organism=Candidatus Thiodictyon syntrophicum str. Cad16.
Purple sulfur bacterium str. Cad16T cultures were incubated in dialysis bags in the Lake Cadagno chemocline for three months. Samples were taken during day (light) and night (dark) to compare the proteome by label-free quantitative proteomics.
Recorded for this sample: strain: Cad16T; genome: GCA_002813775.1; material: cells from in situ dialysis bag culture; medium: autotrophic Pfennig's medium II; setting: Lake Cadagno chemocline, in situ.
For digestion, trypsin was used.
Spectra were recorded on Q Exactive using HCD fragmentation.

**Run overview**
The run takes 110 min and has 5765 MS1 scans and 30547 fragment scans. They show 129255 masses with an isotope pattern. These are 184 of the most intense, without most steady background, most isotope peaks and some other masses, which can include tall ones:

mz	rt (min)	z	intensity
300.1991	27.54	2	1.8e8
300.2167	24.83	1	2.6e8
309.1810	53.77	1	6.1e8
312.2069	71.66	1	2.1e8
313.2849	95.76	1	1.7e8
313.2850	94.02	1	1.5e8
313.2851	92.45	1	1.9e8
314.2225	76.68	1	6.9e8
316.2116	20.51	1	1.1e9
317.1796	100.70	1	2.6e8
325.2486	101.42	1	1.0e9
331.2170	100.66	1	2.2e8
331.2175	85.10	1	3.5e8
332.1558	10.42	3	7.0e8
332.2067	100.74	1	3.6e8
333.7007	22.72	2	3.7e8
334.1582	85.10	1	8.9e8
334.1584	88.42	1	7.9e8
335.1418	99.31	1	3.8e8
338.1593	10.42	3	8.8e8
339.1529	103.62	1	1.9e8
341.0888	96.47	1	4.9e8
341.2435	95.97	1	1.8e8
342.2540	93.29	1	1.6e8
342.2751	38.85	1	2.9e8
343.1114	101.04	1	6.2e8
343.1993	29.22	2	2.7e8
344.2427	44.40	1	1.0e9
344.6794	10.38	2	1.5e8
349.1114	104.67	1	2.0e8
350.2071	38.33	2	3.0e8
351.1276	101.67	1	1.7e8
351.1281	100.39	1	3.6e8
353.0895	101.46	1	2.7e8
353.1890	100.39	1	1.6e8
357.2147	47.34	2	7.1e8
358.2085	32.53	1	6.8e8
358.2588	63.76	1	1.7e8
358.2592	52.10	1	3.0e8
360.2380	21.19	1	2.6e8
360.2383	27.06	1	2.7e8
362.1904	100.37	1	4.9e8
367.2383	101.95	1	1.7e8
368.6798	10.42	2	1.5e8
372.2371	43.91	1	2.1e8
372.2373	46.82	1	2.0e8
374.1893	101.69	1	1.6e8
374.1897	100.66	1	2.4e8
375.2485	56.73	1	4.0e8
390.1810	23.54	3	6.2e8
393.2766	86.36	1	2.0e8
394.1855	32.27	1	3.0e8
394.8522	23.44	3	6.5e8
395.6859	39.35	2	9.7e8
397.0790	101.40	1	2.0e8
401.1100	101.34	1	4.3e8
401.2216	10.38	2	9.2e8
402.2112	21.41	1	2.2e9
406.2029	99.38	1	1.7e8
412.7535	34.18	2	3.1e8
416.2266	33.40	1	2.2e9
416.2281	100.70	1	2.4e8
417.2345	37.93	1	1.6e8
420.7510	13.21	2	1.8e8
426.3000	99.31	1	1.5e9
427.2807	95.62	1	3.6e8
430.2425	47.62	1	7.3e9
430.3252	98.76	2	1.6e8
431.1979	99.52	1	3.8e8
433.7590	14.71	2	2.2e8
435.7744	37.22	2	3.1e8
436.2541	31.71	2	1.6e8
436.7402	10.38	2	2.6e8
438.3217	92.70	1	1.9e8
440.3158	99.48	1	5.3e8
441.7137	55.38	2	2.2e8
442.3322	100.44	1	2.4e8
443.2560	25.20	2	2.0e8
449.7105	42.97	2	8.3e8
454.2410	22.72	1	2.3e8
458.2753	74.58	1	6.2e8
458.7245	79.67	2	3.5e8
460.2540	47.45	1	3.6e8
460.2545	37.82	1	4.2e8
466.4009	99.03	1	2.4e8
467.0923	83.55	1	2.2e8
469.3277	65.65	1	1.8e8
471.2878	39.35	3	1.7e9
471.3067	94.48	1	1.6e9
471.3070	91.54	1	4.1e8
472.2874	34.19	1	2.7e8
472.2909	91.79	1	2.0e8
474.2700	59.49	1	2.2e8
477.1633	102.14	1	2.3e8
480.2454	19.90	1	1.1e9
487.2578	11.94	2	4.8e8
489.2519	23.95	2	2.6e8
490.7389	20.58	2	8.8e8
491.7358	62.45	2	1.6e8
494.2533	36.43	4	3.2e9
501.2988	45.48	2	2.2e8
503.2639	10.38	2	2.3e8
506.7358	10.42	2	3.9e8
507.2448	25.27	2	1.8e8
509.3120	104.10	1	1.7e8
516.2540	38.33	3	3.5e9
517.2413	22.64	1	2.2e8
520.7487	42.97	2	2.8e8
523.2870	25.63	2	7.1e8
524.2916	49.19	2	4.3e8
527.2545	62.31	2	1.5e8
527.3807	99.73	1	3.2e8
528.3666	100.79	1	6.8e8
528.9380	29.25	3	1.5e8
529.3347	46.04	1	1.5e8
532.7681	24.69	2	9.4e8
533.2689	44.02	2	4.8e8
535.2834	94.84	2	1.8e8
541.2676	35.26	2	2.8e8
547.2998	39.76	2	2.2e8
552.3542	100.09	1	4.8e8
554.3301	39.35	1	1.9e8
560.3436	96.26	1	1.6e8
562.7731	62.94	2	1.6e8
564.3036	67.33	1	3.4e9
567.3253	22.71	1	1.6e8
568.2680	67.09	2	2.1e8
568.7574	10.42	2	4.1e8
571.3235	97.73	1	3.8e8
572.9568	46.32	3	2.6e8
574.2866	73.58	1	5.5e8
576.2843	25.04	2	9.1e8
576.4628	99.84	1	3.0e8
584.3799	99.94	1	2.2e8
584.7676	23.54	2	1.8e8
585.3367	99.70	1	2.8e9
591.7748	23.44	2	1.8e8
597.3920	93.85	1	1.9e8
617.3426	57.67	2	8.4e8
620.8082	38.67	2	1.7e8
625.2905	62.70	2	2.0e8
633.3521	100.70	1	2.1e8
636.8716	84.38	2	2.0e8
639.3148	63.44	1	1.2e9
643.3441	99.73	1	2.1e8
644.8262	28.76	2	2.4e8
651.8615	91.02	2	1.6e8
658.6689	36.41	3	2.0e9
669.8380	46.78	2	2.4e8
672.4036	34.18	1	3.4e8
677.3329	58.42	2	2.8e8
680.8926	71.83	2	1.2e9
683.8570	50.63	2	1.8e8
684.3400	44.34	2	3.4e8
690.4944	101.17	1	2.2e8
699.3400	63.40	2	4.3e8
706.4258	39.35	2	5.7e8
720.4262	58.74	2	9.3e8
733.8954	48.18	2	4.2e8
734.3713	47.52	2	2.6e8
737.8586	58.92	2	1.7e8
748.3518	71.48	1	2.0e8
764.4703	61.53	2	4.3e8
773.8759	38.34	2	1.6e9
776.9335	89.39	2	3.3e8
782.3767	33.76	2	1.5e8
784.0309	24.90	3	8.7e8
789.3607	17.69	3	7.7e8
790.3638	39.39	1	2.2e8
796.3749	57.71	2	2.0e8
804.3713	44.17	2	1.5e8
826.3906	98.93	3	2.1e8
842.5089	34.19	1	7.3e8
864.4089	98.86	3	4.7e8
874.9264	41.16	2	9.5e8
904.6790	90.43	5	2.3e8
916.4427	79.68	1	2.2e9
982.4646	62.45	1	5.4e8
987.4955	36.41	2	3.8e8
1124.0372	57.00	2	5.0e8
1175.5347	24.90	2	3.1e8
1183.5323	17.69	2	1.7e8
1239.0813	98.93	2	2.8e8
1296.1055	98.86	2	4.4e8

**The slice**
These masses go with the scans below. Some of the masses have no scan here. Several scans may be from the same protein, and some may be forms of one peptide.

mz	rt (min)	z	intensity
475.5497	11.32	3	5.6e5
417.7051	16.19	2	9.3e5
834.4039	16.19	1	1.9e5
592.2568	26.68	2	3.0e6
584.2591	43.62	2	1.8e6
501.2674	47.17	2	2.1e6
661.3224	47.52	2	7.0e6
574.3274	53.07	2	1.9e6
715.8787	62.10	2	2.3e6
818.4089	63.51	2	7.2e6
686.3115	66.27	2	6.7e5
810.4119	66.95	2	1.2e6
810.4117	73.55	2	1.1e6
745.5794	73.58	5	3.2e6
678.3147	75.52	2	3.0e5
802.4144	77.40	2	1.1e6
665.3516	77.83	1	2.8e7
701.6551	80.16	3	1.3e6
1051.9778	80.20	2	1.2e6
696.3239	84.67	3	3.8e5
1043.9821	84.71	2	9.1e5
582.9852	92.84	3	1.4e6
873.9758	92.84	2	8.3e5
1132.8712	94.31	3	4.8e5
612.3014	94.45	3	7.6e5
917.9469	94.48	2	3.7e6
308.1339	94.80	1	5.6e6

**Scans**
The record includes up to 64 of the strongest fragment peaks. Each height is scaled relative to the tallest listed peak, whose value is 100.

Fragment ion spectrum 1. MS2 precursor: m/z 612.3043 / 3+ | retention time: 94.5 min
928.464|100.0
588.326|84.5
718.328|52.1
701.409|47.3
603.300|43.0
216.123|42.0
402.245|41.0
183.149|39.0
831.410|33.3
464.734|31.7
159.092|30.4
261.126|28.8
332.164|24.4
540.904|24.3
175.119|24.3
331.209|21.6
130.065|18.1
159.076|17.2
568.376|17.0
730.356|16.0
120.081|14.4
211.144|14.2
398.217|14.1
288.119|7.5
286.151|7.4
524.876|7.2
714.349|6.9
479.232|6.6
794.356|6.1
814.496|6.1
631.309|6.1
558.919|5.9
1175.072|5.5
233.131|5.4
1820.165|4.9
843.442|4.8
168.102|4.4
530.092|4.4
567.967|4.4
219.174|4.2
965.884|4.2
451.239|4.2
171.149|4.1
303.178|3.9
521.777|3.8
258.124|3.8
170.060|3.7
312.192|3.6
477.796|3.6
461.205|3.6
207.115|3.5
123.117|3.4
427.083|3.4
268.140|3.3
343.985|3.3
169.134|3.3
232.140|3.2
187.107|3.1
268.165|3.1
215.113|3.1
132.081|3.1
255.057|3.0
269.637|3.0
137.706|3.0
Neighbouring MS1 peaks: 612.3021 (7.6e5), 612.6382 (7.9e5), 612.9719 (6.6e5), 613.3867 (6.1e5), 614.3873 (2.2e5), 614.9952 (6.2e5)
Candidate: M(+15.99)LAFWELPLDNWQR 99%
From: Poly(3-hydroxyalkanoate) polymerase subunit PhaE (THSYN_06905, A0A2K8UGH2, Candidatus Thiodictyon)
Peaks accounted for:
- y_1, 175.119
- y_2, 303.178
- y_4, 603.300
- y_5, 718.328
- y_6, 831.410
- y_7, 928.464
- y_7^2+, 464.734
- b_2, 261.126
- b_3, 332.164
- b_4, 479.232
- b_6, 794.356
- y_2-NH3, 286.151
- b_3-CH4SO, 268.165
- b_6-CH4SO, 730.356
- b_7-CH4SO, 843.442
- a_2, 233.131
- a_4, 451.239
- int(LP-CO), 183.149
- int(LP), 211.144
- immonium F, 120.081
- immonium W, 159.092
Probably mixed in: TGEPLTGFDTIIWAVGR/3 at m/z 611.66, with b_2 159.076, y_2 232.140, b_3 288.119, y_3 331.209, y_4 402.245, y_5 588.326, y_6 701.409, y_7 814.496

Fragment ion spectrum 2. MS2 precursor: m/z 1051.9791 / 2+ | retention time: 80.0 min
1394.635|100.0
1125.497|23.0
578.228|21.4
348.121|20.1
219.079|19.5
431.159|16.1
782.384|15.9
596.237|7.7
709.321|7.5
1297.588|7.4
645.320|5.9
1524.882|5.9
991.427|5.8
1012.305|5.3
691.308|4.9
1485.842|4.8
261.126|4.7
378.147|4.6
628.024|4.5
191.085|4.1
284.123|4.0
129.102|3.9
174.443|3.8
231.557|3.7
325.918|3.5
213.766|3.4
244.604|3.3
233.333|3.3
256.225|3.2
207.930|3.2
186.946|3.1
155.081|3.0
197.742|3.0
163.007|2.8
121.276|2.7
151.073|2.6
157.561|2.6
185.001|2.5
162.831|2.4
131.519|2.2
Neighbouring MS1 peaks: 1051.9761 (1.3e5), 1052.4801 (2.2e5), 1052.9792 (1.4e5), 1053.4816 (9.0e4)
Candidate: M(+15.99)AETFLPTAGGGGDGWSAFSK 90%
From: Poly(3-hydroxyalkanoate) polymerase subunit PhaE (THSYN_06905, A0A2K8UGH2, Candidatus Thiodictyon)
Peaks accounted for:
- y_7, 782.384
- y_12, 1125.497
- y_14, 1297.588
- y_15, 1394.635
- b_2, 219.079
- b_3, 348.121
- b_5, 596.237
- b_6, 709.321
- y_1-H2O, 129.102
- b_2-CH4SO, 155.081
- b_3-CH4SO, 284.123
- b_4-H2O, 431.159
- b_5-H2O, 578.228
- b_6-CH4SO, 645.320
- b_6-H2O, 691.308
- a_2, 191.085

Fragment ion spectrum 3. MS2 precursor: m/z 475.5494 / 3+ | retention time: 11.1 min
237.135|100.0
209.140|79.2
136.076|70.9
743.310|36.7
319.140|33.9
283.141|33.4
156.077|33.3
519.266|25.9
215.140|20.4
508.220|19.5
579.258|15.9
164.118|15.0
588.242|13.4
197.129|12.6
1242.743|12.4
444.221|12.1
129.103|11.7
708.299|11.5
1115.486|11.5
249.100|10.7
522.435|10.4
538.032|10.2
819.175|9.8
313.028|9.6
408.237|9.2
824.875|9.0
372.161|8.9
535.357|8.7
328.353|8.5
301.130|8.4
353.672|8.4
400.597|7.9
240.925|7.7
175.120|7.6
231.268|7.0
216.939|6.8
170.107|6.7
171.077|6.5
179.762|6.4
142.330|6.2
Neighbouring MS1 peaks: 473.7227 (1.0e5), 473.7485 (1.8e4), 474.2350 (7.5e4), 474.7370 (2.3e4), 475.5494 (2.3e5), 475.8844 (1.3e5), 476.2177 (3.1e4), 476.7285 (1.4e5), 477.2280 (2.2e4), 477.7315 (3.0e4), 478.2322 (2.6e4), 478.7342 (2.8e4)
Candidate: HVPGQYSAEHYH 90%
From: ferredoxin--NADP(+) reductase (THSYN_12245, A0A2K8U7X9, Candidatus Thiodictyon)
Peaks accounted for:
- y_1, 156.077
- y_2, 319.140
- y_6, 743.310
- y_6^2+, 372.161
- b_2, 237.135
- b_5, 519.266
- y_2-H2O, 301.130
- a_2, 209.140
- int(VP), 197.129
- int(PGQ), 283.141
- immonium Y, 136.076

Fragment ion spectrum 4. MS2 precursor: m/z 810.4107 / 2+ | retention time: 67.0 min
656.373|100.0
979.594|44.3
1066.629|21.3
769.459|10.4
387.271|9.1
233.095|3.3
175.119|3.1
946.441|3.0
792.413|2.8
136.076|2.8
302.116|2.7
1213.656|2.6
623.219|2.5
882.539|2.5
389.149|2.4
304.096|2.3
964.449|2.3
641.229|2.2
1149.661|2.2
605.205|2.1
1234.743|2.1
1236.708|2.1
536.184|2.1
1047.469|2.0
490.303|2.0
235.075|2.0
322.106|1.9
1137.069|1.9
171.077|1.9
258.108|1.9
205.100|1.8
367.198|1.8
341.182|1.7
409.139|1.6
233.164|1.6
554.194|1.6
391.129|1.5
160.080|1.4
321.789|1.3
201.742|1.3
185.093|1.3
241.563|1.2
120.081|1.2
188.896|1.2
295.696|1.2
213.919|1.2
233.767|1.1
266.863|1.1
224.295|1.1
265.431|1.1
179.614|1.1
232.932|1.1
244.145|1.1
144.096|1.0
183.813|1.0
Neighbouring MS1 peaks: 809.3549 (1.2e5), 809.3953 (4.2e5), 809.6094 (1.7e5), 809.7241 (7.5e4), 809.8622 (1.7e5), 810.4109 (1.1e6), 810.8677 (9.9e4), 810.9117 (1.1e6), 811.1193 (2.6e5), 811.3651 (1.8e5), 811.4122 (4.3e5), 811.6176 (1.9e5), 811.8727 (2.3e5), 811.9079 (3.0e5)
Candidate: MTSSM(+15.99)SPLIPGDVLR 99%
From: Poly(3-hydroxyalkanoate) polymerase subunit PhaE (THSYN_06905, A0A2K8UGH2, Candidatus Thiodictyon)
Peaks accounted for:
- y_1, 175.119
- y_3, 387.271
- y_6, 656.373
- y_7, 769.459
- y_8, 882.539
- y_9, 979.594
- y_9^2+, 490.303
- y_10, 1066.629
- y_11, 1213.656
- b_2, 233.095
- b_5, 554.194
- b_6, 641.229
- b_9, 964.449
- y_11-CH4SO, 1149.661
- b_3-H2O, 302.116
- b_4-H2O, 389.149
- b_5-H2O, 536.184
- b_6-H2O, 623.219
- b_9-H2O, 946.441
- a_2, 205.100
- int(SP), 185.093
- int(SM(+15.99)), 235.075
- int(SSM(+15.99)-H2O), 304.096
- int(SSM(+15.99)), 322.106
- int(SSM(+15.99)S), 409.139

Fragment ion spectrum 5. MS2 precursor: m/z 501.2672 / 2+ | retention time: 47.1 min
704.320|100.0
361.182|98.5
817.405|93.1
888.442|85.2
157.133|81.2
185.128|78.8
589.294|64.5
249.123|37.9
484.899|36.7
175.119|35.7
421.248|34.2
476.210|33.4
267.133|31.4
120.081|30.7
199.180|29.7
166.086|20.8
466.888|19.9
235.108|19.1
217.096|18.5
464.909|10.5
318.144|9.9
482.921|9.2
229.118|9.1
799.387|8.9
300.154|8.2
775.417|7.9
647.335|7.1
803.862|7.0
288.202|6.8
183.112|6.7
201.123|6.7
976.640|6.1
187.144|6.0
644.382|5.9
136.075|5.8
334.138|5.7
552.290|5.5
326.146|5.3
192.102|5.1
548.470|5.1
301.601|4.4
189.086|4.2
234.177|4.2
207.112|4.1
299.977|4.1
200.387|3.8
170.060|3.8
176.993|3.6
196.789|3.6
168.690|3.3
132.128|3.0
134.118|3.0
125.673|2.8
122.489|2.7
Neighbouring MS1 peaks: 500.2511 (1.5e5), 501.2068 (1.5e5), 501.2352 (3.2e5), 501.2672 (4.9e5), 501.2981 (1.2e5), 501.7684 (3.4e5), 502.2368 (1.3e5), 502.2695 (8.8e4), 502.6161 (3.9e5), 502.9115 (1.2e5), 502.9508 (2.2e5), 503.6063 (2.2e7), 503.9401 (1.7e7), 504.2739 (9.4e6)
Candidate: IALDIDGER 99%
From: ferredoxin--NADP(+) reductase (THSYN_12245, A0A2K8U7X9, Candidatus Thiodictyon)
Peaks accounted for:
- y_1, 175.119
- y_3, 361.182
- y_4, 476.210
- y_5, 589.294
- y_6, 704.320
- y_7, 817.405
- y_8, 888.442
- b_2, 185.128
- y_7-H2O, 799.387
- a_2, 157.133
- int(LD-CO), 201.123
- int(LD), 229.118
- int(ALD), 300.154

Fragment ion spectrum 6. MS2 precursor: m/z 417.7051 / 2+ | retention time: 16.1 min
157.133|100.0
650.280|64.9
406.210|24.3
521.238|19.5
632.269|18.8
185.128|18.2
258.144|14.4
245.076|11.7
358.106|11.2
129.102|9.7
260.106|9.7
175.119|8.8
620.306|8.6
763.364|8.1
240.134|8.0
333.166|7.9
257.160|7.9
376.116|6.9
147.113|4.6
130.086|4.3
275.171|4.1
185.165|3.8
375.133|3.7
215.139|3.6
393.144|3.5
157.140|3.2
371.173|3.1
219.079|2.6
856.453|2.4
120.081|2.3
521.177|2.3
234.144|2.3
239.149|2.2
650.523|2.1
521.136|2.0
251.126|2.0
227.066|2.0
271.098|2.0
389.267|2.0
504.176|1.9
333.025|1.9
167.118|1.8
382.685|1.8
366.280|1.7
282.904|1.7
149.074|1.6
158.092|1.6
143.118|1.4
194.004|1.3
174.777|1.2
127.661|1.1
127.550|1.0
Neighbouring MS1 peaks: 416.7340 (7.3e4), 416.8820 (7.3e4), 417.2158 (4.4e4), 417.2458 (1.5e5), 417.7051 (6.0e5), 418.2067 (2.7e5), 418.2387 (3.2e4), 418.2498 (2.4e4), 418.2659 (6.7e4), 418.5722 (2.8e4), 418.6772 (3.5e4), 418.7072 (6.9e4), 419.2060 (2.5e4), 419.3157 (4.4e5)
Candidate: ALEDMQK 99%
From: Poly(3-hydroxyalkanoate) polymerase subunit PhaE (THSYN_06905, A0A2K8UGH2, Candidatus Thiodictyon)
Peaks accounted for:
- y_1, 147.113
- y_2, 275.171
- y_3, 406.210
- y_4, 521.238
- y_5, 650.280
- y_6, 763.364
- b_2, 185.128
- y_1-H2O, 129.102
- y_1-NH3, 130.086
- y_2-H2O, 257.160
- y_2-NH3, 258.144
- y_5-H2O, 632.269
- b_2-H2O, 167.118
- a_2, 157.133
- int(ED-H2O), 227.066
- int(ED), 245.076
- int(MQ), 260.106
- int(EDM-H2O), 358.106
- int(DMQ), 375.133
- int(EDM), 376.116
- int(EDMQ), 504.176

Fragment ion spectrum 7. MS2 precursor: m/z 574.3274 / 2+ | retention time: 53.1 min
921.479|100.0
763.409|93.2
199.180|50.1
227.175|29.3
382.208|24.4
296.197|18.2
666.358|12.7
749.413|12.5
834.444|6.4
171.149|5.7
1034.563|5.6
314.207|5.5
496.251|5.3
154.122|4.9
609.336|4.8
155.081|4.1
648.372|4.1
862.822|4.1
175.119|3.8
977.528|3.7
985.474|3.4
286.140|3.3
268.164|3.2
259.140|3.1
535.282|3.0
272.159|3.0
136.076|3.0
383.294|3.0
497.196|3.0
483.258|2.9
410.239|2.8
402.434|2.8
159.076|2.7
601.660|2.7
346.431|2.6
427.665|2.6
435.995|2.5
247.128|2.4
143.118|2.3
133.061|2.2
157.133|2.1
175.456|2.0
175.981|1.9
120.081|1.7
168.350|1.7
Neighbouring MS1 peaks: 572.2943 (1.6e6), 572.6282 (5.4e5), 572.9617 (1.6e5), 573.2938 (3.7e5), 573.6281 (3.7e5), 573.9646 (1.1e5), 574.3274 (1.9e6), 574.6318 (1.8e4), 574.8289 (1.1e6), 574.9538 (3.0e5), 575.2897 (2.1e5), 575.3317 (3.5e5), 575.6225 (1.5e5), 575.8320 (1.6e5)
Candidate: LLSAPGLGYTR 99%
From: Poly(3-hydroxyalkanoate) polymerase subunit PhaE (THSYN_06905, A0A2K8UGH2, Candidatus Thiodictyon)
Peaks accounted for:
- y_1, 175.119
- y_4, 496.251
- y_5, 609.336
- y_6, 666.358
- y_7, 763.409
- y_7^2+, 382.208
- y_8, 834.444
- y_9, 921.479
- y_10, 1034.563
- b_2, 227.175
- b_3, 314.207
- y_2-NH3, 259.140
- b_3-H2O, 296.197
- a_2, 199.180
- int(PG), 155.081
- int(SA), 159.076
- int(PGL), 268.164
- int(LSA), 272.159
- immonium Y, 136.076

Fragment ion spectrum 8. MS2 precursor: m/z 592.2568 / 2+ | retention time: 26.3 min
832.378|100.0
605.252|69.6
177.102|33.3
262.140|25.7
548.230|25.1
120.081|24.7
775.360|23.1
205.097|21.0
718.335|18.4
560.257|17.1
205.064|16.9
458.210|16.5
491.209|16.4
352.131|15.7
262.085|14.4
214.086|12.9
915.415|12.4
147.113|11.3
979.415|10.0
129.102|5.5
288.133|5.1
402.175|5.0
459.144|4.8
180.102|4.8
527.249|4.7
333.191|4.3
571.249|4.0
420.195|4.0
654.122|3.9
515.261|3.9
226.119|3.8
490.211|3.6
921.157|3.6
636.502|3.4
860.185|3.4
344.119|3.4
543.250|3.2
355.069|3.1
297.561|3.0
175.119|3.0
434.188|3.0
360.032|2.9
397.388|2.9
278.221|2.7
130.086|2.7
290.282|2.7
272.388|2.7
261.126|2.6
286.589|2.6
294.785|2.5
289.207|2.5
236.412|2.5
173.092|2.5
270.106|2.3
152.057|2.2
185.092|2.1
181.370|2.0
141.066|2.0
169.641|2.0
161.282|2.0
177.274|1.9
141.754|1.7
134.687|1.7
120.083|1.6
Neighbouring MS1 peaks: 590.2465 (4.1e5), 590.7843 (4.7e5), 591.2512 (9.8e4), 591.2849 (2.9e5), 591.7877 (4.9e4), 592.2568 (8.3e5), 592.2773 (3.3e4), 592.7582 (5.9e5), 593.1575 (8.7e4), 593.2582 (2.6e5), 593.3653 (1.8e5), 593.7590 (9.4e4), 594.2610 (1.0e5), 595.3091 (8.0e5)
Candidate: GFM(+15.99)GGLGGGGDDK 99%
From: Poly(3-hydroxyalkanoate) polymerase subunit PhaE (THSYN_06905, A0A2K8UGH2, Candidatus Thiodictyon)
Peaks accounted for:
- y_1, 147.113
- y_2, 262.140
- y_4, 434.188
- y_5, 491.209
- y_6, 548.230
- y_7, 605.252
- y_8, 718.335
- y_9, 775.360
- y_10, 832.378
- y_11, 979.415
- y_11^2+, 490.211
- b_2, 205.097
- b_3, 352.131
- y_1-H2O, 129.102
- y_1-NH3, 130.086
- y_11-CH4SO, 915.415
- y_11-CH4SO^2+, 458.210
- b_3-CH4SO, 288.133
- b_5-CH4SO, 402.175
- b_6-CH4SO, 515.261
- a_2, 177.102
- precursor-CH4SO^2+, 560.257
- int(M(+15.99)G), 205.064
- int(M(+15.99)GG), 262.085
- immonium F, 120.081

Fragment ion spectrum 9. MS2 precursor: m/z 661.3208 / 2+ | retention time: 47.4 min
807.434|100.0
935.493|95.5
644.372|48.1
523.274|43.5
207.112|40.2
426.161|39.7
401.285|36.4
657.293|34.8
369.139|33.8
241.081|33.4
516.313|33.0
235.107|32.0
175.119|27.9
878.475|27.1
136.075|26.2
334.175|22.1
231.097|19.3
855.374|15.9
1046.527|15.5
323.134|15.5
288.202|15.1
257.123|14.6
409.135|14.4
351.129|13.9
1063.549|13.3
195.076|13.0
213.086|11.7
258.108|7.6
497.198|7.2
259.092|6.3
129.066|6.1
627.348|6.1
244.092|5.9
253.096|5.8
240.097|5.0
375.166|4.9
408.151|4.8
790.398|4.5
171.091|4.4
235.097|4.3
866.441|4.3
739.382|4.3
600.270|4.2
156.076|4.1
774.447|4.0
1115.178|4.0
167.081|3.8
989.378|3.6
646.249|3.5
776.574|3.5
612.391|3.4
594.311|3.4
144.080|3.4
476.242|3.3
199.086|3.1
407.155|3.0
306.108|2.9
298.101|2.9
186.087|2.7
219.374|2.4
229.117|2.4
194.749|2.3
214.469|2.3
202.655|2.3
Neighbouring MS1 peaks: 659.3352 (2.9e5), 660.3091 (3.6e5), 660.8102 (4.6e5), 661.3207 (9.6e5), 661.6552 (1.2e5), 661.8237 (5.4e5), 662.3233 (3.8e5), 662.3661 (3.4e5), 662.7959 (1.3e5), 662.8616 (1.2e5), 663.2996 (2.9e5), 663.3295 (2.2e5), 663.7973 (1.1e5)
Candidate: EEQGAYQDLIR 99%
From: Poly(3-hydroxyalkanoate) polymerase subunit PhaE (THSYN_06905, A0A2K8UGH2, Candidatus Thiodictyon)
Peaks accounted for:
- y_1, 175.119
- y_2, 288.202
- y_3, 401.285
- y_4, 516.313
- y_5, 644.372
- y_6, 807.434
- y_7, 878.475
- y_8, 935.493
- y_9, 1063.549
- b_2, 259.092
- y_5-NH3, 627.348
- y_9-NH3, 1046.527
- y_9-H2O^2+, 523.274
- b_2-H2O, 241.081
- b_3-H2O, 369.139
- b_4-H2O, 426.161
- b_5-H2O, 497.198
- a_2, 231.097
- int(GA), 129.066
- int(QG), 186.087
- int(AY-CO), 207.112
- int(DL), 229.117
- int(AY), 235.107
- int(EQ-H2O), 240.097
- int(QD), 244.092
- int(QGA), 257.123
- int(EQ), 258.108
- int(YQD), 407.155
- immonium Y, 136.075

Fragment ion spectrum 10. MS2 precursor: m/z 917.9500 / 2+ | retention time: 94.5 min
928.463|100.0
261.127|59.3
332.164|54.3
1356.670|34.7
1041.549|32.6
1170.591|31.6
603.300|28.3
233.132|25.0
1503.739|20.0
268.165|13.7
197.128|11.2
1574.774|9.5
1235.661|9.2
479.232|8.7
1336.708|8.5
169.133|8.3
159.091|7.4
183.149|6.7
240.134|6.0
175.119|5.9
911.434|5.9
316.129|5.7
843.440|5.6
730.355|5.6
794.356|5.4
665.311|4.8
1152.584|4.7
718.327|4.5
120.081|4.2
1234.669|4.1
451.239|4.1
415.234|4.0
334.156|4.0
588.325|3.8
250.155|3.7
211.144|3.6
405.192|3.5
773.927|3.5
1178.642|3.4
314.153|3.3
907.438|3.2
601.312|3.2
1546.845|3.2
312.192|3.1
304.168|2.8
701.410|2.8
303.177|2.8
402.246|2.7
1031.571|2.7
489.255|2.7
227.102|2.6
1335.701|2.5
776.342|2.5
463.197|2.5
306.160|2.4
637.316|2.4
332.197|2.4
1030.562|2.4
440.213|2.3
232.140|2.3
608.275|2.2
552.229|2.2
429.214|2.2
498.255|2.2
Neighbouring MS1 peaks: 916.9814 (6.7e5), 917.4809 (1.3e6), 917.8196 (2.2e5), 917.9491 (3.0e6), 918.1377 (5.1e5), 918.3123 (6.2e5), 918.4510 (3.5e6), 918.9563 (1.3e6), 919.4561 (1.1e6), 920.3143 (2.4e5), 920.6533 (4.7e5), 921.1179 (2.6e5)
Same neutral mass as scan 1, in a different charge state and at about the same time. The peaks in common include that scan's b_3, b_4, b_6, y_1, y_2, y_4, y_5 and y_7.
Candidate: M(+15.99)LAFWELPLDNWQR 99%
From: Poly(3-hydroxyalkanoate) polymerase subunit PhaE (THSYN_06905, A0A2K8UGH2, Candidatus Thiodictyon)
Peaks accounted for:
- y_1, 175.119
- y_2, 303.177
- y_3, 489.255
- y_4, 603.300
- y_5, 718.327
- y_7, 928.463
- y_8, 1041.549
- y_9, 1170.591
- y_10, 1356.670
- y_11, 1503.739
- y_12, 1574.774
- b_2, 261.127
- b_3, 332.164
- b_4, 479.232
- b_5, 665.311
- b_6, 794.356
- b_7, 907.438
- y_7-NH3, 911.434
- y_9-H2O, 1152.584
- b_2-CH4SO, 197.128
- b_3-CH4SO, 268.165
- b_3-H2O, 314.153
- b_4-CH4SO, 415.234
- b_5-CH4SO, 601.312
- b_6-CH4SO, 730.355
- b_6-H2O, 776.342
- b_7-CH4SO, 843.440
- a_2, 233.132
- a_3, 304.168
- a_4, 451.239
- a_5, 637.316
- int(LP-CO), 183.149
- int(LP), 211.144
- int(FW-CO), 306.160
- int(WE), 316.129
- int(LAF), 332.197
- int(FW), 334.156
- int(AFW), 405.192
- int(WEL), 429.214
- int(PLDN), 440.213
- int(FWE), 463.197
- immonium F, 120.081
- immonium W, 159.091
Probably mixed in: TGEPLTGFDTIIWAVGR/2 at m/z 916.98, with y_2 232.140, y_4 402.246, b_5 498.255, y_5 588.325, y_6 701.410, y_9 1030.562, y_12 1335.701

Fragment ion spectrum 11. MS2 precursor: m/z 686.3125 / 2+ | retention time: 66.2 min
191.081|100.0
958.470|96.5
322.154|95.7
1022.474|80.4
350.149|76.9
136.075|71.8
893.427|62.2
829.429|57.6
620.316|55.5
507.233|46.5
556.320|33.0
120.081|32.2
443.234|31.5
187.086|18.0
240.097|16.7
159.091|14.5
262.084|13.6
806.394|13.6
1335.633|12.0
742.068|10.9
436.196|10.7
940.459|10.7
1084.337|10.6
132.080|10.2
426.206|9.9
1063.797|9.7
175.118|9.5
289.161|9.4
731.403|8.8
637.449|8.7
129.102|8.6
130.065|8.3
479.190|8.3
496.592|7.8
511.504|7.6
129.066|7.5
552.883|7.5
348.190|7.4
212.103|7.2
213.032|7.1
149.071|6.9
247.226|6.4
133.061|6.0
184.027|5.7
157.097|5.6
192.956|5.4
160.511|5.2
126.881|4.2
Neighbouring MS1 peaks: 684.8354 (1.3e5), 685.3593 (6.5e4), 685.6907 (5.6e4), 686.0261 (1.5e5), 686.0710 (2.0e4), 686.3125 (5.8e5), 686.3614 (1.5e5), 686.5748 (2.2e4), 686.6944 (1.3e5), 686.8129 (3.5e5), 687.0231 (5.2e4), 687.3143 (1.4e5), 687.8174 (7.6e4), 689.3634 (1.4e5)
Candidate: YWESWIAM(+15.99)NR 99%
From: Poly(3-hydroxyalkanoate) polymerase subunit PhaE (THSYN_06905, A0A2K8UGH2, Candidatus Thiodictyon)
Peaks accounted for:
- y_1, 175.118
- y_2, 289.161
- y_3, 436.196
- y_4, 507.233
- y_5, 620.316
- y_6, 806.394
- y_7, 893.427
- y_8, 1022.474
- b_2, 350.149
- b_3, 479.190
- y_4-CH4SO, 443.234
- y_5-CH4SO, 556.320
- y_7-CH4SO, 829.429
- y_8-CH4SO, 958.470
- a_2, 322.154
- int(M(+15.99)N), 262.084
- immonium Y, 136.075
- immonium W, 159.091

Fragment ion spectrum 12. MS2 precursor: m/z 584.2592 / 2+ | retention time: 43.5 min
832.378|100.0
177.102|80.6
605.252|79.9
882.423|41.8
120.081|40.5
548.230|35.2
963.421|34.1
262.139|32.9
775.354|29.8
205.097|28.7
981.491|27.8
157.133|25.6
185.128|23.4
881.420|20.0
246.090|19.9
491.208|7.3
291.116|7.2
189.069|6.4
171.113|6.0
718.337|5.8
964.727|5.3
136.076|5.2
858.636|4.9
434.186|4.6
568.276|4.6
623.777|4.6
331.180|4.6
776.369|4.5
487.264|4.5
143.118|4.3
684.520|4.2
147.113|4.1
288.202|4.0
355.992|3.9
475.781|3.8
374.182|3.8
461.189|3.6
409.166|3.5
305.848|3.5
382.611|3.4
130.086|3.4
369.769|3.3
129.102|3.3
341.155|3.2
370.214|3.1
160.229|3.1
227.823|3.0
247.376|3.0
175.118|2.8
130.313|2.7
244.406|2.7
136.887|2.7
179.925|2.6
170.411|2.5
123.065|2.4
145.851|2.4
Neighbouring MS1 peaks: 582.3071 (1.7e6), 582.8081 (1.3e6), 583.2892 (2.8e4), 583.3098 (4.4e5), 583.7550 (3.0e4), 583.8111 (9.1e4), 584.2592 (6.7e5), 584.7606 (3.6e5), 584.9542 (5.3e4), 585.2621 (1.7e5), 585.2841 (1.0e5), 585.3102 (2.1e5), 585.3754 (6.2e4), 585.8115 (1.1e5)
Relative to scan 8, the neutral mass is about 16.00 Da lighter. The peaks in common include that scan's y_2, y_4, y_5, y_6, y_7, y_8, y_9 and y_10. Shifted by that mass: scan 8's y_11 to 963.421.
Candidate: GFMGGLGGGGDDK 99%
From: Poly(3-hydroxyalkanoate) polymerase subunit PhaE (THSYN_06905, A0A2K8UGH2, Candidatus Thiodictyon)
Peaks accounted for:
- y_1, 147.113
- y_2, 262.139
- y_4, 434.186
- y_5, 491.208
- y_6, 548.230
- y_7, 605.252
- y_8, 718.337
- y_9, 775.354
- y_10, 832.378
- y_11, 963.421
- b_2, 205.097
- y_1-H2O, 129.102
- y_1-NH3, 130.086
- a_2, 177.102
- int(GL-CO), 143.118
- int(GL), 171.113
- int(MG), 189.069
- int(MGG), 246.090
- immonium F, 120.081

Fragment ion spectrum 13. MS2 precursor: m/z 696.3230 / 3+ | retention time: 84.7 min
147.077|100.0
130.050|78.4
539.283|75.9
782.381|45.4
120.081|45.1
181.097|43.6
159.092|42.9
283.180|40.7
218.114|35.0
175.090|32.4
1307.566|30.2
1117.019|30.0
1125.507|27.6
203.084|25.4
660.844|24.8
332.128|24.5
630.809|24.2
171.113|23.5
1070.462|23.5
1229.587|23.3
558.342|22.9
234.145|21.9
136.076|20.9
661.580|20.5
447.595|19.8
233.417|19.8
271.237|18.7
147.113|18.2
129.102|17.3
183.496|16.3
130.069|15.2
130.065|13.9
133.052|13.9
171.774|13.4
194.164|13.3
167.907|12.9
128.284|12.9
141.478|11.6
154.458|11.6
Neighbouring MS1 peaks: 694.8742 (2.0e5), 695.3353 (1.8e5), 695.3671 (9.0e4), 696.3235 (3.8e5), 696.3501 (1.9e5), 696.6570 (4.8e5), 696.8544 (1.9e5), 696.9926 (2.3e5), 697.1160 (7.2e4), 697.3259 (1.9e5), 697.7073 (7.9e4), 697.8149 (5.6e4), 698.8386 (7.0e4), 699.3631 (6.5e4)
Compared with scan 2, this peptide measures about 16.00 Da lighter. Shared peaks include scan 2's y_7 and y_12. Shifted by that mass: scan 2's b_2 to 203.084, b_3 to 332.128.
Candidate: MAETFLPTAGGGGDGWSAFSK 90%
From: Poly(3-hydroxyalkanoate) polymerase subunit PhaE (THSYN_06905, A0A2K8UGH2, Candidatus Thiodictyon)
Peaks accounted for:
- y_1, 147.113
- y_2, 234.145
- y_5, 539.283
- y_7, 782.381
- y_12, 1125.507
- b_2, 203.084
- b_3, 332.128
- y_1-H2O, 129.102
- y_4-NH3^2+, 218.114
- a_2, 175.090
- immonium F, 120.081
- immonium W, 159.092

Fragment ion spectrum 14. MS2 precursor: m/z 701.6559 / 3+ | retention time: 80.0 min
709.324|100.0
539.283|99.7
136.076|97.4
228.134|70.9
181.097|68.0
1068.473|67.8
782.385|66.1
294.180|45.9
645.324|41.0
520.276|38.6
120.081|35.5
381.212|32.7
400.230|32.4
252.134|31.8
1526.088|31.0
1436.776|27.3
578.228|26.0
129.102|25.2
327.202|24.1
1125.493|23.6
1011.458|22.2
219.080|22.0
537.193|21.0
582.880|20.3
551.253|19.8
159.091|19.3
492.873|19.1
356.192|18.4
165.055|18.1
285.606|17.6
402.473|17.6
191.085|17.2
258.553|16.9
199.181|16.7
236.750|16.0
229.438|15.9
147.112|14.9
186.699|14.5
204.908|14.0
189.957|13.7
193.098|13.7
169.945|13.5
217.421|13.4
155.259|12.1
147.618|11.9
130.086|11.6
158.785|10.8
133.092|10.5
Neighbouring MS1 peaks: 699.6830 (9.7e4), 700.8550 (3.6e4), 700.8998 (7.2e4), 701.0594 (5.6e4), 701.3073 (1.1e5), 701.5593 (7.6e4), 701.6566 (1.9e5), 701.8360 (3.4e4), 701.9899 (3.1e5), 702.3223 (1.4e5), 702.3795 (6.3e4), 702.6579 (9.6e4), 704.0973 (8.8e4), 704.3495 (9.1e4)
Same neutral mass as scan 2, at another charge and at about the same time. The peaks in common include that scan's b_2, b_6, y_7 and y_12.
Candidate: M(+15.99)AETFLPTAGGGGDGWSAFSK 90%
From: Poly(3-hydroxyalkanoate) polymerase subunit PhaE (THSYN_06905, A0A2K8UGH2, Candidatus Thiodictyon)
Peaks accounted for:
- y_1, 147.112
- y_3, 381.212
- y_5, 539.283
- y_7, 782.385
- y_10, 1011.458
- y_11, 1068.473
- y_12, 1125.493
- b_2, 219.080
- b_6, 709.324
- y_1-H2O, 129.102
- y_1-NH3, 130.086
- b_5-H2O, 578.228
- b_6-CH4SO, 645.324
- a_2, 191.085
- immonium F, 120.081
- immonium W, 159.091

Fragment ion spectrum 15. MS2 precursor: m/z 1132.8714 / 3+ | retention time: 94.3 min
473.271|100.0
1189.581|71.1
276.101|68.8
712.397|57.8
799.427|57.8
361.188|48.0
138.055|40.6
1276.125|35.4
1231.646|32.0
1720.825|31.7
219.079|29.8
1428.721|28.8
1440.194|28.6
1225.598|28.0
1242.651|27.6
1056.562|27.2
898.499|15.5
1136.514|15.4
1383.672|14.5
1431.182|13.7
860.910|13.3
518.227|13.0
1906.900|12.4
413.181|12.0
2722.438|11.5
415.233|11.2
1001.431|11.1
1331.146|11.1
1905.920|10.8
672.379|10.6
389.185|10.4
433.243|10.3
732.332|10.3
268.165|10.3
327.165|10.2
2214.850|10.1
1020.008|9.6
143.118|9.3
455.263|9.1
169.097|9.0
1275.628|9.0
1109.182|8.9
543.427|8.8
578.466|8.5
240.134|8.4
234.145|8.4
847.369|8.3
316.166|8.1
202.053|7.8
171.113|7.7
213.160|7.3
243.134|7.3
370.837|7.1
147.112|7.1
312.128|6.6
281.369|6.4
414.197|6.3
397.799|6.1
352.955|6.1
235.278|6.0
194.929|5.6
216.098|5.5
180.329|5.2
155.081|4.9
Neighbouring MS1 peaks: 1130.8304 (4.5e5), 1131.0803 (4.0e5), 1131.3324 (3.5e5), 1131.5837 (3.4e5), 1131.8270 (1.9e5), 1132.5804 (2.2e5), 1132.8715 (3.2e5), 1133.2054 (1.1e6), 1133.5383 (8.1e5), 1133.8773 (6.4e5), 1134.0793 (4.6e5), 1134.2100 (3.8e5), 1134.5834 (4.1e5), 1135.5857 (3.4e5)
Candidate: AM(+15.99)GLEGGSQTAPWESALEHWWSAVSPAAPAASK 90%
From: Poly(3-hydroxyalkanoate) polymerase subunit PhaE (THSYN_06905, A0A2K8UGH2, Candidatus Thiodictyon)
Peaks accounted for:
- y_1, 147.112
- y_2, 234.145
- y_5, 473.271
- y_8, 712.397
- y_9, 799.427
- y_10, 898.499
- y_12, 1056.562
- y_13, 1242.651
- y_14, 1428.721
- y_22^2+, 1189.581
- y_24^2+, 1275.628
- y_28^2+, 1440.194
- y_32^3+, 1109.182
- b_2, 219.079
- b_3, 276.101
- b_4, 389.185
- b_5, 518.227
- b_9, 847.369
- y_5-H2O, 455.263
- y_25-NH3^2+, 1331.146
- y_28-H2O^2+, 1431.182
- b_2-CH4SO, 155.081
- b_11-H2O, 1001.431
- a_4, 361.188
- int(GL-CO), 143.118
- int(AP), 169.097
- int(GL), 171.113
- int(SQ), 216.098
- int(PAA), 240.134
- int(LE), 243.134
- int(SPAA), 327.165
- int(PWE), 413.181

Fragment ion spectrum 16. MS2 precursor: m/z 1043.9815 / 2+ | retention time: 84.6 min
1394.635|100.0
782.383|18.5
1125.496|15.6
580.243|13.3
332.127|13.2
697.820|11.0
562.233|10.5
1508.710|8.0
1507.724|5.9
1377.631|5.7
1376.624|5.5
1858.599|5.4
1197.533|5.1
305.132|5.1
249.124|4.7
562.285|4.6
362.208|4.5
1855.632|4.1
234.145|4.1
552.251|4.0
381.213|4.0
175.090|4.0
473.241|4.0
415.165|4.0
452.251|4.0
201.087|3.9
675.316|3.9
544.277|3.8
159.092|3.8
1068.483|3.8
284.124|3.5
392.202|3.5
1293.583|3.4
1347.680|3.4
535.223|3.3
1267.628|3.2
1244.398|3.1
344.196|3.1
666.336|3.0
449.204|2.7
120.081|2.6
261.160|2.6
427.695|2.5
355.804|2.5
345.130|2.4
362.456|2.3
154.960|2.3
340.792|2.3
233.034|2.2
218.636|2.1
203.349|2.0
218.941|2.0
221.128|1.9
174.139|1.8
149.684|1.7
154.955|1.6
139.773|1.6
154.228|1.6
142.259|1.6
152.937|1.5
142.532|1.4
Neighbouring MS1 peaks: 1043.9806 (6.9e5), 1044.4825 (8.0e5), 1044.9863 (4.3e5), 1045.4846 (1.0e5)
Same neutral mass as scan 13, at another charge and at about the same time. Recurring here: scan 13's b_3, y_2, y_7 and y_12.
Candidate: MAETFLPTAGGGGDGWSAFSK 90%
From: Poly(3-hydroxyalkanoate) polymerase subunit PhaE (THSYN_06905, A0A2K8UGH2, Candidatus Thiodictyon)
Peaks accounted for:
- y_2, 234.145
- y_3, 381.213
- y_4, 452.251
- y_7, 782.383
- y_11, 1068.483
- y_12, 1125.496
- y_15, 1394.635
- y_15^2+, 697.820
- y_16, 1507.724
- b_3, 332.127
- b_5, 580.243
- y_15-H2O, 1376.624
- b_4-H2O, 415.165
- b_5-H2O, 562.233
- b_6-H2O, 675.316
- a_2, 175.090
- a_5, 552.251
- int(AE), 201.087
- int(TF-CO), 221.128
- int(TF), 249.124
- int(FL), 261.160
- int(TFL-H2O), 344.196
- int(TFL), 362.208
- int(AETF), 449.204
- immonium F, 120.081
- immonium W, 159.092
- y_15-H2O isotope, 1377.631

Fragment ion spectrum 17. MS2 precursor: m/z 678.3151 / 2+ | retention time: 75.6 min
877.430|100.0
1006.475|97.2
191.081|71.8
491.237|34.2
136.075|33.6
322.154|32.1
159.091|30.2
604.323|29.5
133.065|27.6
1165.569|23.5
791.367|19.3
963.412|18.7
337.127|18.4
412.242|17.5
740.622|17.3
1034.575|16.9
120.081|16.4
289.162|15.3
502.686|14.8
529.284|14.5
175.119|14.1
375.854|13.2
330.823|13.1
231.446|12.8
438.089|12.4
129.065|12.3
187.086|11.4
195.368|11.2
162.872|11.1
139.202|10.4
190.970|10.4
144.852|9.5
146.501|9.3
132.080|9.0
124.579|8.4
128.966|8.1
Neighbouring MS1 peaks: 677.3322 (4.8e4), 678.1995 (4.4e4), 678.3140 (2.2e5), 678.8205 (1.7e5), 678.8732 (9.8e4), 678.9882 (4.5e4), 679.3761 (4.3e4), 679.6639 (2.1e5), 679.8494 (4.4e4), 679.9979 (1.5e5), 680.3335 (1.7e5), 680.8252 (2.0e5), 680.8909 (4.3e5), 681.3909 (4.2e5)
Compared with scan 11, the neutral mass is about 15.99 Da lighter. Shared peaks include scan 11's y_1 and y_2. Shifted by that mass: scan 11's y_4 to 491.237, y_5 to 604.323, y_7 to 877.430, y_8 to 1006.475.
Candidate: YWESWIAMNR 99%
From: Poly(3-hydroxyalkanoate) polymerase subunit PhaE (THSYN_06905, A0A2K8UGH2, Candidatus Thiodictyon)
Peaks accounted for:
- y_1, 175.119
- y_2, 289.162
- y_4, 491.237
- y_5, 604.323
- y_7, 877.430
- y_8, 1006.475
- a_2, 322.154
- immonium Y, 136.075
- immonium W, 159.091

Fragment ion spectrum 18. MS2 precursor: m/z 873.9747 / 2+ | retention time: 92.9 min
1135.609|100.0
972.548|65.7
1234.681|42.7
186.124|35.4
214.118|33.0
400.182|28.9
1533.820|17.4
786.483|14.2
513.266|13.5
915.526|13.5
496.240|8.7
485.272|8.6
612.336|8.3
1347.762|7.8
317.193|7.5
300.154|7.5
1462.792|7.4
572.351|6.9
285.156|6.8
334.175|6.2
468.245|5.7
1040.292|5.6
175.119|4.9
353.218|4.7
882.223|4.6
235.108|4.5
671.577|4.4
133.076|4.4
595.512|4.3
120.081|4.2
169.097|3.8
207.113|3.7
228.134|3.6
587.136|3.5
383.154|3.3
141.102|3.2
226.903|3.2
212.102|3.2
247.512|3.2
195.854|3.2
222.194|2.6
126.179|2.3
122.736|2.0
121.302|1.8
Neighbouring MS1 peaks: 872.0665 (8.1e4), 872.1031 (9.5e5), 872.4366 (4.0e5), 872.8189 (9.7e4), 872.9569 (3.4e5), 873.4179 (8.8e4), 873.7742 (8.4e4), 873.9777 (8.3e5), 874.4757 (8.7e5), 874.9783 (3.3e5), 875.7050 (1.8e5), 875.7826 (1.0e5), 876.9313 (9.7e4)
Candidate: NVADLVYGETIAAIAAR 99%
From: ferredoxin--NADP(+) reductase (THSYN_12245, A0A2K8U7X9, Candidatus Thiodictyon)
Peaks accounted for:
- y_1, 175.119
- y_3, 317.193
- y_6, 572.351
- y_8, 786.483
- y_9, 915.526
- y_10, 972.548
- y_11, 1135.609
- y_12, 1234.681
- y_13, 1347.762
- y_14, 1462.792
- y_15, 1533.820
- b_2, 214.118
- b_3, 285.156
- b_4, 400.182
- b_5, 513.266
- b_6, 612.336
- b_4-NH3, 383.154
- b_5-NH3, 496.240
- a_2, 186.124
- a_5, 485.272
- int(ADL), 300.154

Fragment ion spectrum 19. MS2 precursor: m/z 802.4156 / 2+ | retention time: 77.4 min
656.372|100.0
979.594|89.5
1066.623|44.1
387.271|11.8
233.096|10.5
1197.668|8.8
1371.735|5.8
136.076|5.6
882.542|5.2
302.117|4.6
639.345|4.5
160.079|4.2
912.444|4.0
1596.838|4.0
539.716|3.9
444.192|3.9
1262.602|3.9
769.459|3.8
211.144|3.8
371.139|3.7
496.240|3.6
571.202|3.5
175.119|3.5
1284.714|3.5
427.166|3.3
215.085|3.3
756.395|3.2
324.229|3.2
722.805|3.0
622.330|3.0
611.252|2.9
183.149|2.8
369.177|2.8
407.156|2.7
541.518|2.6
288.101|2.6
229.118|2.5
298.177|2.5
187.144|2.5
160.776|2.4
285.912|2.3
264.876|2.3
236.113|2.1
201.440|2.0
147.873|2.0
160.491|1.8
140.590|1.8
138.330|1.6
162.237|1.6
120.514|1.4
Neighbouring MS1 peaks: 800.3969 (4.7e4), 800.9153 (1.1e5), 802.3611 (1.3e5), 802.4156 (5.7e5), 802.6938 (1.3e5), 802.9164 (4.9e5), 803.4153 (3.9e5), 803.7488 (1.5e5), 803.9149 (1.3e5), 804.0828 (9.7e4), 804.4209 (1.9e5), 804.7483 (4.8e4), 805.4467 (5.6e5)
Relative to scan 4, the neutral mass is about 15.99 Da lighter. The peaks in common include scan 4's b_2, y_1, y_3, y_6, y_7, y_8, y_9 and y_10. Shifted by that mass: that scan's y_11 to 1197.668.
Candidate: MTSSMSPLIPGDVLR 99%
From: Poly(3-hydroxyalkanoate) polymerase subunit PhaE (THSYN_06905, A0A2K8UGH2, Candidatus Thiodictyon)
Peaks accounted for:
- y_1, 175.119
- y_3, 387.271
- y_6, 656.372
- y_7, 769.459
- y_8, 882.542
- y_9, 979.594
- y_10, 1066.623
- y_11, 1197.668
- y_13, 1371.735
- b_2, 233.096
- b_4, 407.156
- y_6-NH3, 639.345
- b_2-H2O, 215.085
- b_3-H2O, 302.117
- int(PL-CO), 183.149
- int(PL), 211.144
- int(SPL), 298.177
- int(PLI), 324.229
- int(PGDV), 369.177

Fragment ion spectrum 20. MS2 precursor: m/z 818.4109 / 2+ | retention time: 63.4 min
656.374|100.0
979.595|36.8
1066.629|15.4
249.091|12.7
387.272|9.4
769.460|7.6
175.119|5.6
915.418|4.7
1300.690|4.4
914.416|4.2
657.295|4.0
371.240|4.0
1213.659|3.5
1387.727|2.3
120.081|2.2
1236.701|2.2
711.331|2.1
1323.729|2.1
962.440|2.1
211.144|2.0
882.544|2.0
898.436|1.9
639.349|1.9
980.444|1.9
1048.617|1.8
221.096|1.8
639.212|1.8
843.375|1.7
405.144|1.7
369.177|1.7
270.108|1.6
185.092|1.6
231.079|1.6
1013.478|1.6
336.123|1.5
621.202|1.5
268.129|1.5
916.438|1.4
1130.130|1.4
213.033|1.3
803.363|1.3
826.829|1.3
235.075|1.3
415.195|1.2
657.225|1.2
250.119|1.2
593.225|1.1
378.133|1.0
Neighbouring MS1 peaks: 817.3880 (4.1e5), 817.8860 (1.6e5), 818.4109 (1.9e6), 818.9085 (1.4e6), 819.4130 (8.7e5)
Compared with scan 4, this peptide measures about 16.00 Da heavier. Recurring here: scan 4's y_1, y_3, y_6, y_7, y_8, y_9, y_10 and y_11. Moved by the same mass: scan 4's b_2 to 249.091, b_6 to 657.225, b_9 to 980.444.
Candidate: M(+15.99)TSSM(+15.99)SPLIPGDVLR 99%
From: Poly(3-hydroxyalkanoate) polymerase subunit PhaE (THSYN_06905, A0A2K8UGH2, Candidatus Thiodictyon)
Peaks accounted for:
- y_1, 175.119
- y_3, 387.272
- y_6, 656.374
- y_7, 769.460
- y_8, 882.544
- y_9, 979.595
- y_10, 1066.629
- y_11, 1213.659
- y_12, 1300.690
- y_13, 1387.727
- b_2, 249.091
- b_3, 336.123
- b_6, 657.225
- b_9, 980.444
- y_6-NH3, 639.349
- y_10-H2O, 1048.617
- y_12-CH4SO, 1236.701
- y_13-CH4SO, 1323.729
- b_2-CH4SO, 185.092
- b_2-H2O, 231.079
- b_4-H2O, 405.144
- b_6-CH4SO, 593.225
- b_6-H2O, 639.212
- b_8-CH4SO, 803.363
- b_9-H2O, 962.440
- a_2, 221.096
- int(PL), 211.144
- int(SM(+15.99)), 235.075
- int(PGD), 270.108
- int(PGDV), 369.177

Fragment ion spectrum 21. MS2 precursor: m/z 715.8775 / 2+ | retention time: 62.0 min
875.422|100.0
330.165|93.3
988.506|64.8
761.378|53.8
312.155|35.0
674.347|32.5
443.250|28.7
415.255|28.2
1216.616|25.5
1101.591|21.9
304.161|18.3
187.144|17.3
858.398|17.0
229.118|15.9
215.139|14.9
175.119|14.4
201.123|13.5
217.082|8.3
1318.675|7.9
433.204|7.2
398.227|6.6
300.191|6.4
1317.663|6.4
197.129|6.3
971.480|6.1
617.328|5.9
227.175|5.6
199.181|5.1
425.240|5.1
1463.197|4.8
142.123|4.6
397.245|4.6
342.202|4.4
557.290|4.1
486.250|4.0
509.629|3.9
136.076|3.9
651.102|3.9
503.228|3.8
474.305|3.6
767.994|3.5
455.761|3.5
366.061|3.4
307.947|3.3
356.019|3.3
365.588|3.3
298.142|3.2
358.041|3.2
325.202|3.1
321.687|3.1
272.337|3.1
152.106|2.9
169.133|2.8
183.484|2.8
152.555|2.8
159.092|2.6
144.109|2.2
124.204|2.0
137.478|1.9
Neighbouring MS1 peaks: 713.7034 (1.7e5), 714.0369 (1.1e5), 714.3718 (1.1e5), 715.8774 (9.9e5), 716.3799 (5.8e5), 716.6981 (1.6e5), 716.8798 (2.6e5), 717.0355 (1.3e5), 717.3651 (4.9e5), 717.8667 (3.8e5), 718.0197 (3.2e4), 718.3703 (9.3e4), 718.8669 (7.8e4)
Candidate: ITDLLNSGALEER 99%
From: ferredoxin--NADP(+) reductase (THSYN_12245, A0A2K8U7X9, Candidatus Thiodictyon)
Peaks accounted for:
- y_1, 175.119
- y_2, 304.161
- y_3, 433.204
- y_5, 617.328
- y_6, 674.347
- y_7, 761.378
- y_8, 875.422
- y_9, 988.506
- y_10, 1101.591
- y_11, 1216.616
- y_12, 1317.663
- b_2, 215.139
- b_3, 330.165
- b_4, 443.250
- y_8-NH3, 858.398
- y_9-NH3, 971.480
- b_2-H2O, 197.129
- b_3-H2O, 312.155
- b_4-H2O, 425.240
- a_2, 187.144
- a_4, 415.255
- int(LL-CO), 199.181
- int(DL-CO), 201.123
- int(TD), 217.082
- int(LL), 227.175
- int(DL), 229.118
- int(DLL), 342.202
- y_12 isotope, 1318.675

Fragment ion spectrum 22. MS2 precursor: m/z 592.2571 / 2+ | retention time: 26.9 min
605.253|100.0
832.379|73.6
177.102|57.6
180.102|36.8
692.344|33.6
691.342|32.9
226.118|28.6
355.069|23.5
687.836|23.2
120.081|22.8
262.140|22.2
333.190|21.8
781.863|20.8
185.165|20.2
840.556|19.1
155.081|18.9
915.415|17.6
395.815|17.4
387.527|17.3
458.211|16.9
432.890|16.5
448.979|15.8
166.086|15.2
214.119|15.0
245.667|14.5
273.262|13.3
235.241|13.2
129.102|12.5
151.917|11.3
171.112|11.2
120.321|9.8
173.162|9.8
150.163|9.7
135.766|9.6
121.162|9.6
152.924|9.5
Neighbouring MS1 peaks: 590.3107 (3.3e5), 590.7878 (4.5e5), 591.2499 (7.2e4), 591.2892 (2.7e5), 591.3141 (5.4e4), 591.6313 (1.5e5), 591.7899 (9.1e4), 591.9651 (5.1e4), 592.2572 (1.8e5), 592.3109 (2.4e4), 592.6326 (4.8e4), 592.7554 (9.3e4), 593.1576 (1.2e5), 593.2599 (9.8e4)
Same precursor as scan 8. Shared peaks include scan 8's y_2, y_7 and y_10.
Candidate: GFM(+15.99)GGLGGGGDDK 90%
From: Poly(3-hydroxyalkanoate) polymerase subunit PhaE (THSYN_06905, A0A2K8UGH2, Candidatus Thiodictyon)
Peaks accounted for:
- y_2, 262.140
- y_7, 605.253
- y_10, 832.379
- y_1-H2O, 129.102
- y_11-CH4SO, 915.415
- a_2, 177.102
- immonium F, 120.081

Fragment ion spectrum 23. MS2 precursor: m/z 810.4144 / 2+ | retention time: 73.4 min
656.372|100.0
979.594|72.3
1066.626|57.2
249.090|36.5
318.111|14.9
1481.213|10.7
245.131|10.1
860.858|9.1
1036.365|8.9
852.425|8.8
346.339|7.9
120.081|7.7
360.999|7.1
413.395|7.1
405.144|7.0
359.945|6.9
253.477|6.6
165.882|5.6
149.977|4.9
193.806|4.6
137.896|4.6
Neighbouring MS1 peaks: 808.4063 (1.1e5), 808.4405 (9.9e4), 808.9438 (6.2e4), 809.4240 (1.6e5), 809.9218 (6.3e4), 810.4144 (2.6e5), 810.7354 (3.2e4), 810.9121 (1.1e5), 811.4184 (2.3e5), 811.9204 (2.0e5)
Same precursor as scan 4, but 6 min later. A modification may sit on another residue here, which would move the fragments between the two sites. Recurring here: that scan's y_6, y_9 and y_10.
Candidate: M(+15.99)TSSMSPLIPGDVLR 90%
From: Poly(3-hydroxyalkanoate) polymerase subunit PhaE (THSYN_06905, A0A2K8UGH2, Candidatus Thiodictyon)
Peaks accounted for:
- y_6, 656.372
- y_9, 979.594
- y_10, 1066.626
- b_2, 249.090
- b_3-H2O, 318.111
- b_4-H2O, 405.144

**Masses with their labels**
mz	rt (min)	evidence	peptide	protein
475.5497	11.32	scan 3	HVPGQYSAEHYH	ferredoxin--NADP(+) reductase (A0A2K8U7X9)
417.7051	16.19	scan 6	ALEDMQK	Poly(3-hydroxyalkanoate) polymerase subunit PhaE (A0A2K8UGH2)
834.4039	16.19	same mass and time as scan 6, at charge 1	ALEDMQK	Poly(3-hydroxyalkanoate) polymerase subunit PhaE (A0A2K8UGH2)
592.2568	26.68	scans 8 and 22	GFM(+15.99)GGLGGGGDDK	Poly(3-hydroxyalkanoate) polymerase subunit PhaE (A0A2K8UGH2)
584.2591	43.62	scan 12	GFMGGLGGGGDDK	Poly(3-hydroxyalkanoate) polymerase subunit PhaE (A0A2K8UGH2)
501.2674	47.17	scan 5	IALDIDGER	ferredoxin--NADP(+) reductase (A0A2K8U7X9)
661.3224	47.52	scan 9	EEQGAYQDLIR	Poly(3-hydroxyalkanoate) polymerase subunit PhaE (A0A2K8UGH2)
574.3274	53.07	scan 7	LLSAPGLGYTR	Poly(3-hydroxyalkanoate) polymerase subunit PhaE (A0A2K8UGH2)
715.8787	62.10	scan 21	ITDLLNSGALEER	ferredoxin--NADP(+) reductase (A0A2K8U7X9)
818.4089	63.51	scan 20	M(+15.99)TSSM(+15.99)SPLIPGDVLR	Poly(3-hydroxyalkanoate) polymerase subunit PhaE (A0A2K8UGH2)
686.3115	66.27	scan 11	YWESWIAM(+15.99)NR	Poly(3-hydroxyalkanoate) polymerase subunit PhaE (A0A2K8UGH2)
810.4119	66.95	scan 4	MTSSM(+15.99)SPLIPGDVLR	Poly(3-hydroxyalkanoate) polymerase subunit PhaE (A0A2K8UGH2)
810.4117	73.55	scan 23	M(+15.99)TSSMSPLIPGDVLR	Poly(3-hydroxyalkanoate) polymerase subunit PhaE (A0A2K8UGH2)
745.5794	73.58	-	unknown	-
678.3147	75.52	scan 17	YWESWIAMNR	Poly(3-hydroxyalkanoate) polymerase subunit PhaE (A0A2K8UGH2)
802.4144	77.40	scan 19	MTSSMSPLIPGDVLR	Poly(3-hydroxyalkanoate) polymerase subunit PhaE (A0A2K8UGH2)
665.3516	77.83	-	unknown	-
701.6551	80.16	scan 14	M(+15.99)AETFLPTAGGGGDGWSAFSK	Poly(3-hydroxyalkanoate) polymerase subunit PhaE (A0A2K8UGH2)
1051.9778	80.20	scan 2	M(+15.99)AETFLPTAGGGGDGWSAFSK	Poly(3-hydroxyalkanoate) polymerase subunit PhaE (A0A2K8UGH2)
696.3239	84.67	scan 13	MAETFLPTAGGGGDGWSAFSK	Poly(3-hydroxyalkanoate) polymerase subunit PhaE (A0A2K8UGH2)
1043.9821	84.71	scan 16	MAETFLPTAGGGGDGWSAFSK	Poly(3-hydroxyalkanoate) polymerase subunit PhaE (A0A2K8UGH2)
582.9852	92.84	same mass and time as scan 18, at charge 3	NVADLVYGETIAAIAAR	ferredoxin--NADP(+) reductase (A0A2K8U7X9)
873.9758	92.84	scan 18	NVADLVYGETIAAIAAR	ferredoxin--NADP(+) reductase (A0A2K8U7X9)
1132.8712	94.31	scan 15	AM(+15.99)GLEGGSQTAPWESALEHWWSAVSPAAPAASK	Poly(3-hydroxyalkanoate) polymerase subunit PhaE (A0A2K8UGH2)
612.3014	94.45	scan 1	M(+15.99)LAFWELPLDNWQR	Poly(3-hydroxyalkanoate) polymerase subunit PhaE (A0A2K8UGH2)
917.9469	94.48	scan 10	M(+15.99)LAFWELPLDNWQR	Poly(3-hydroxyalkanoate) polymerase subunit PhaE (A0A2K8UGH2)
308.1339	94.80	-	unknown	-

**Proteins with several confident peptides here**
- Scans 1, 2, 4, 6, 7, 8, 9, 10, 11, 12, 13, 14, 15, 16, 17, 19, 20, 22 and 23: 9 peptides of Poly(3-hydroxyalkanoate) polymerase subunit PhaE (THSYN_06905, A0A2K8UGH2, Candidatus Thiodictyon). These scans cover residues 7-16, 18-50, 66-106, 112-140 and 154-175 of its 355 residues.
- Scans 3, 5, 18 and 21: 4 peptides of ferredoxin--NADP(+) reductase (THSYN_12245, A0A2K8U7X9, Candidatus Thiodictyon). These scans cover residues 39-47, 145-161, 185-197 and 236-247 of its 247 residues.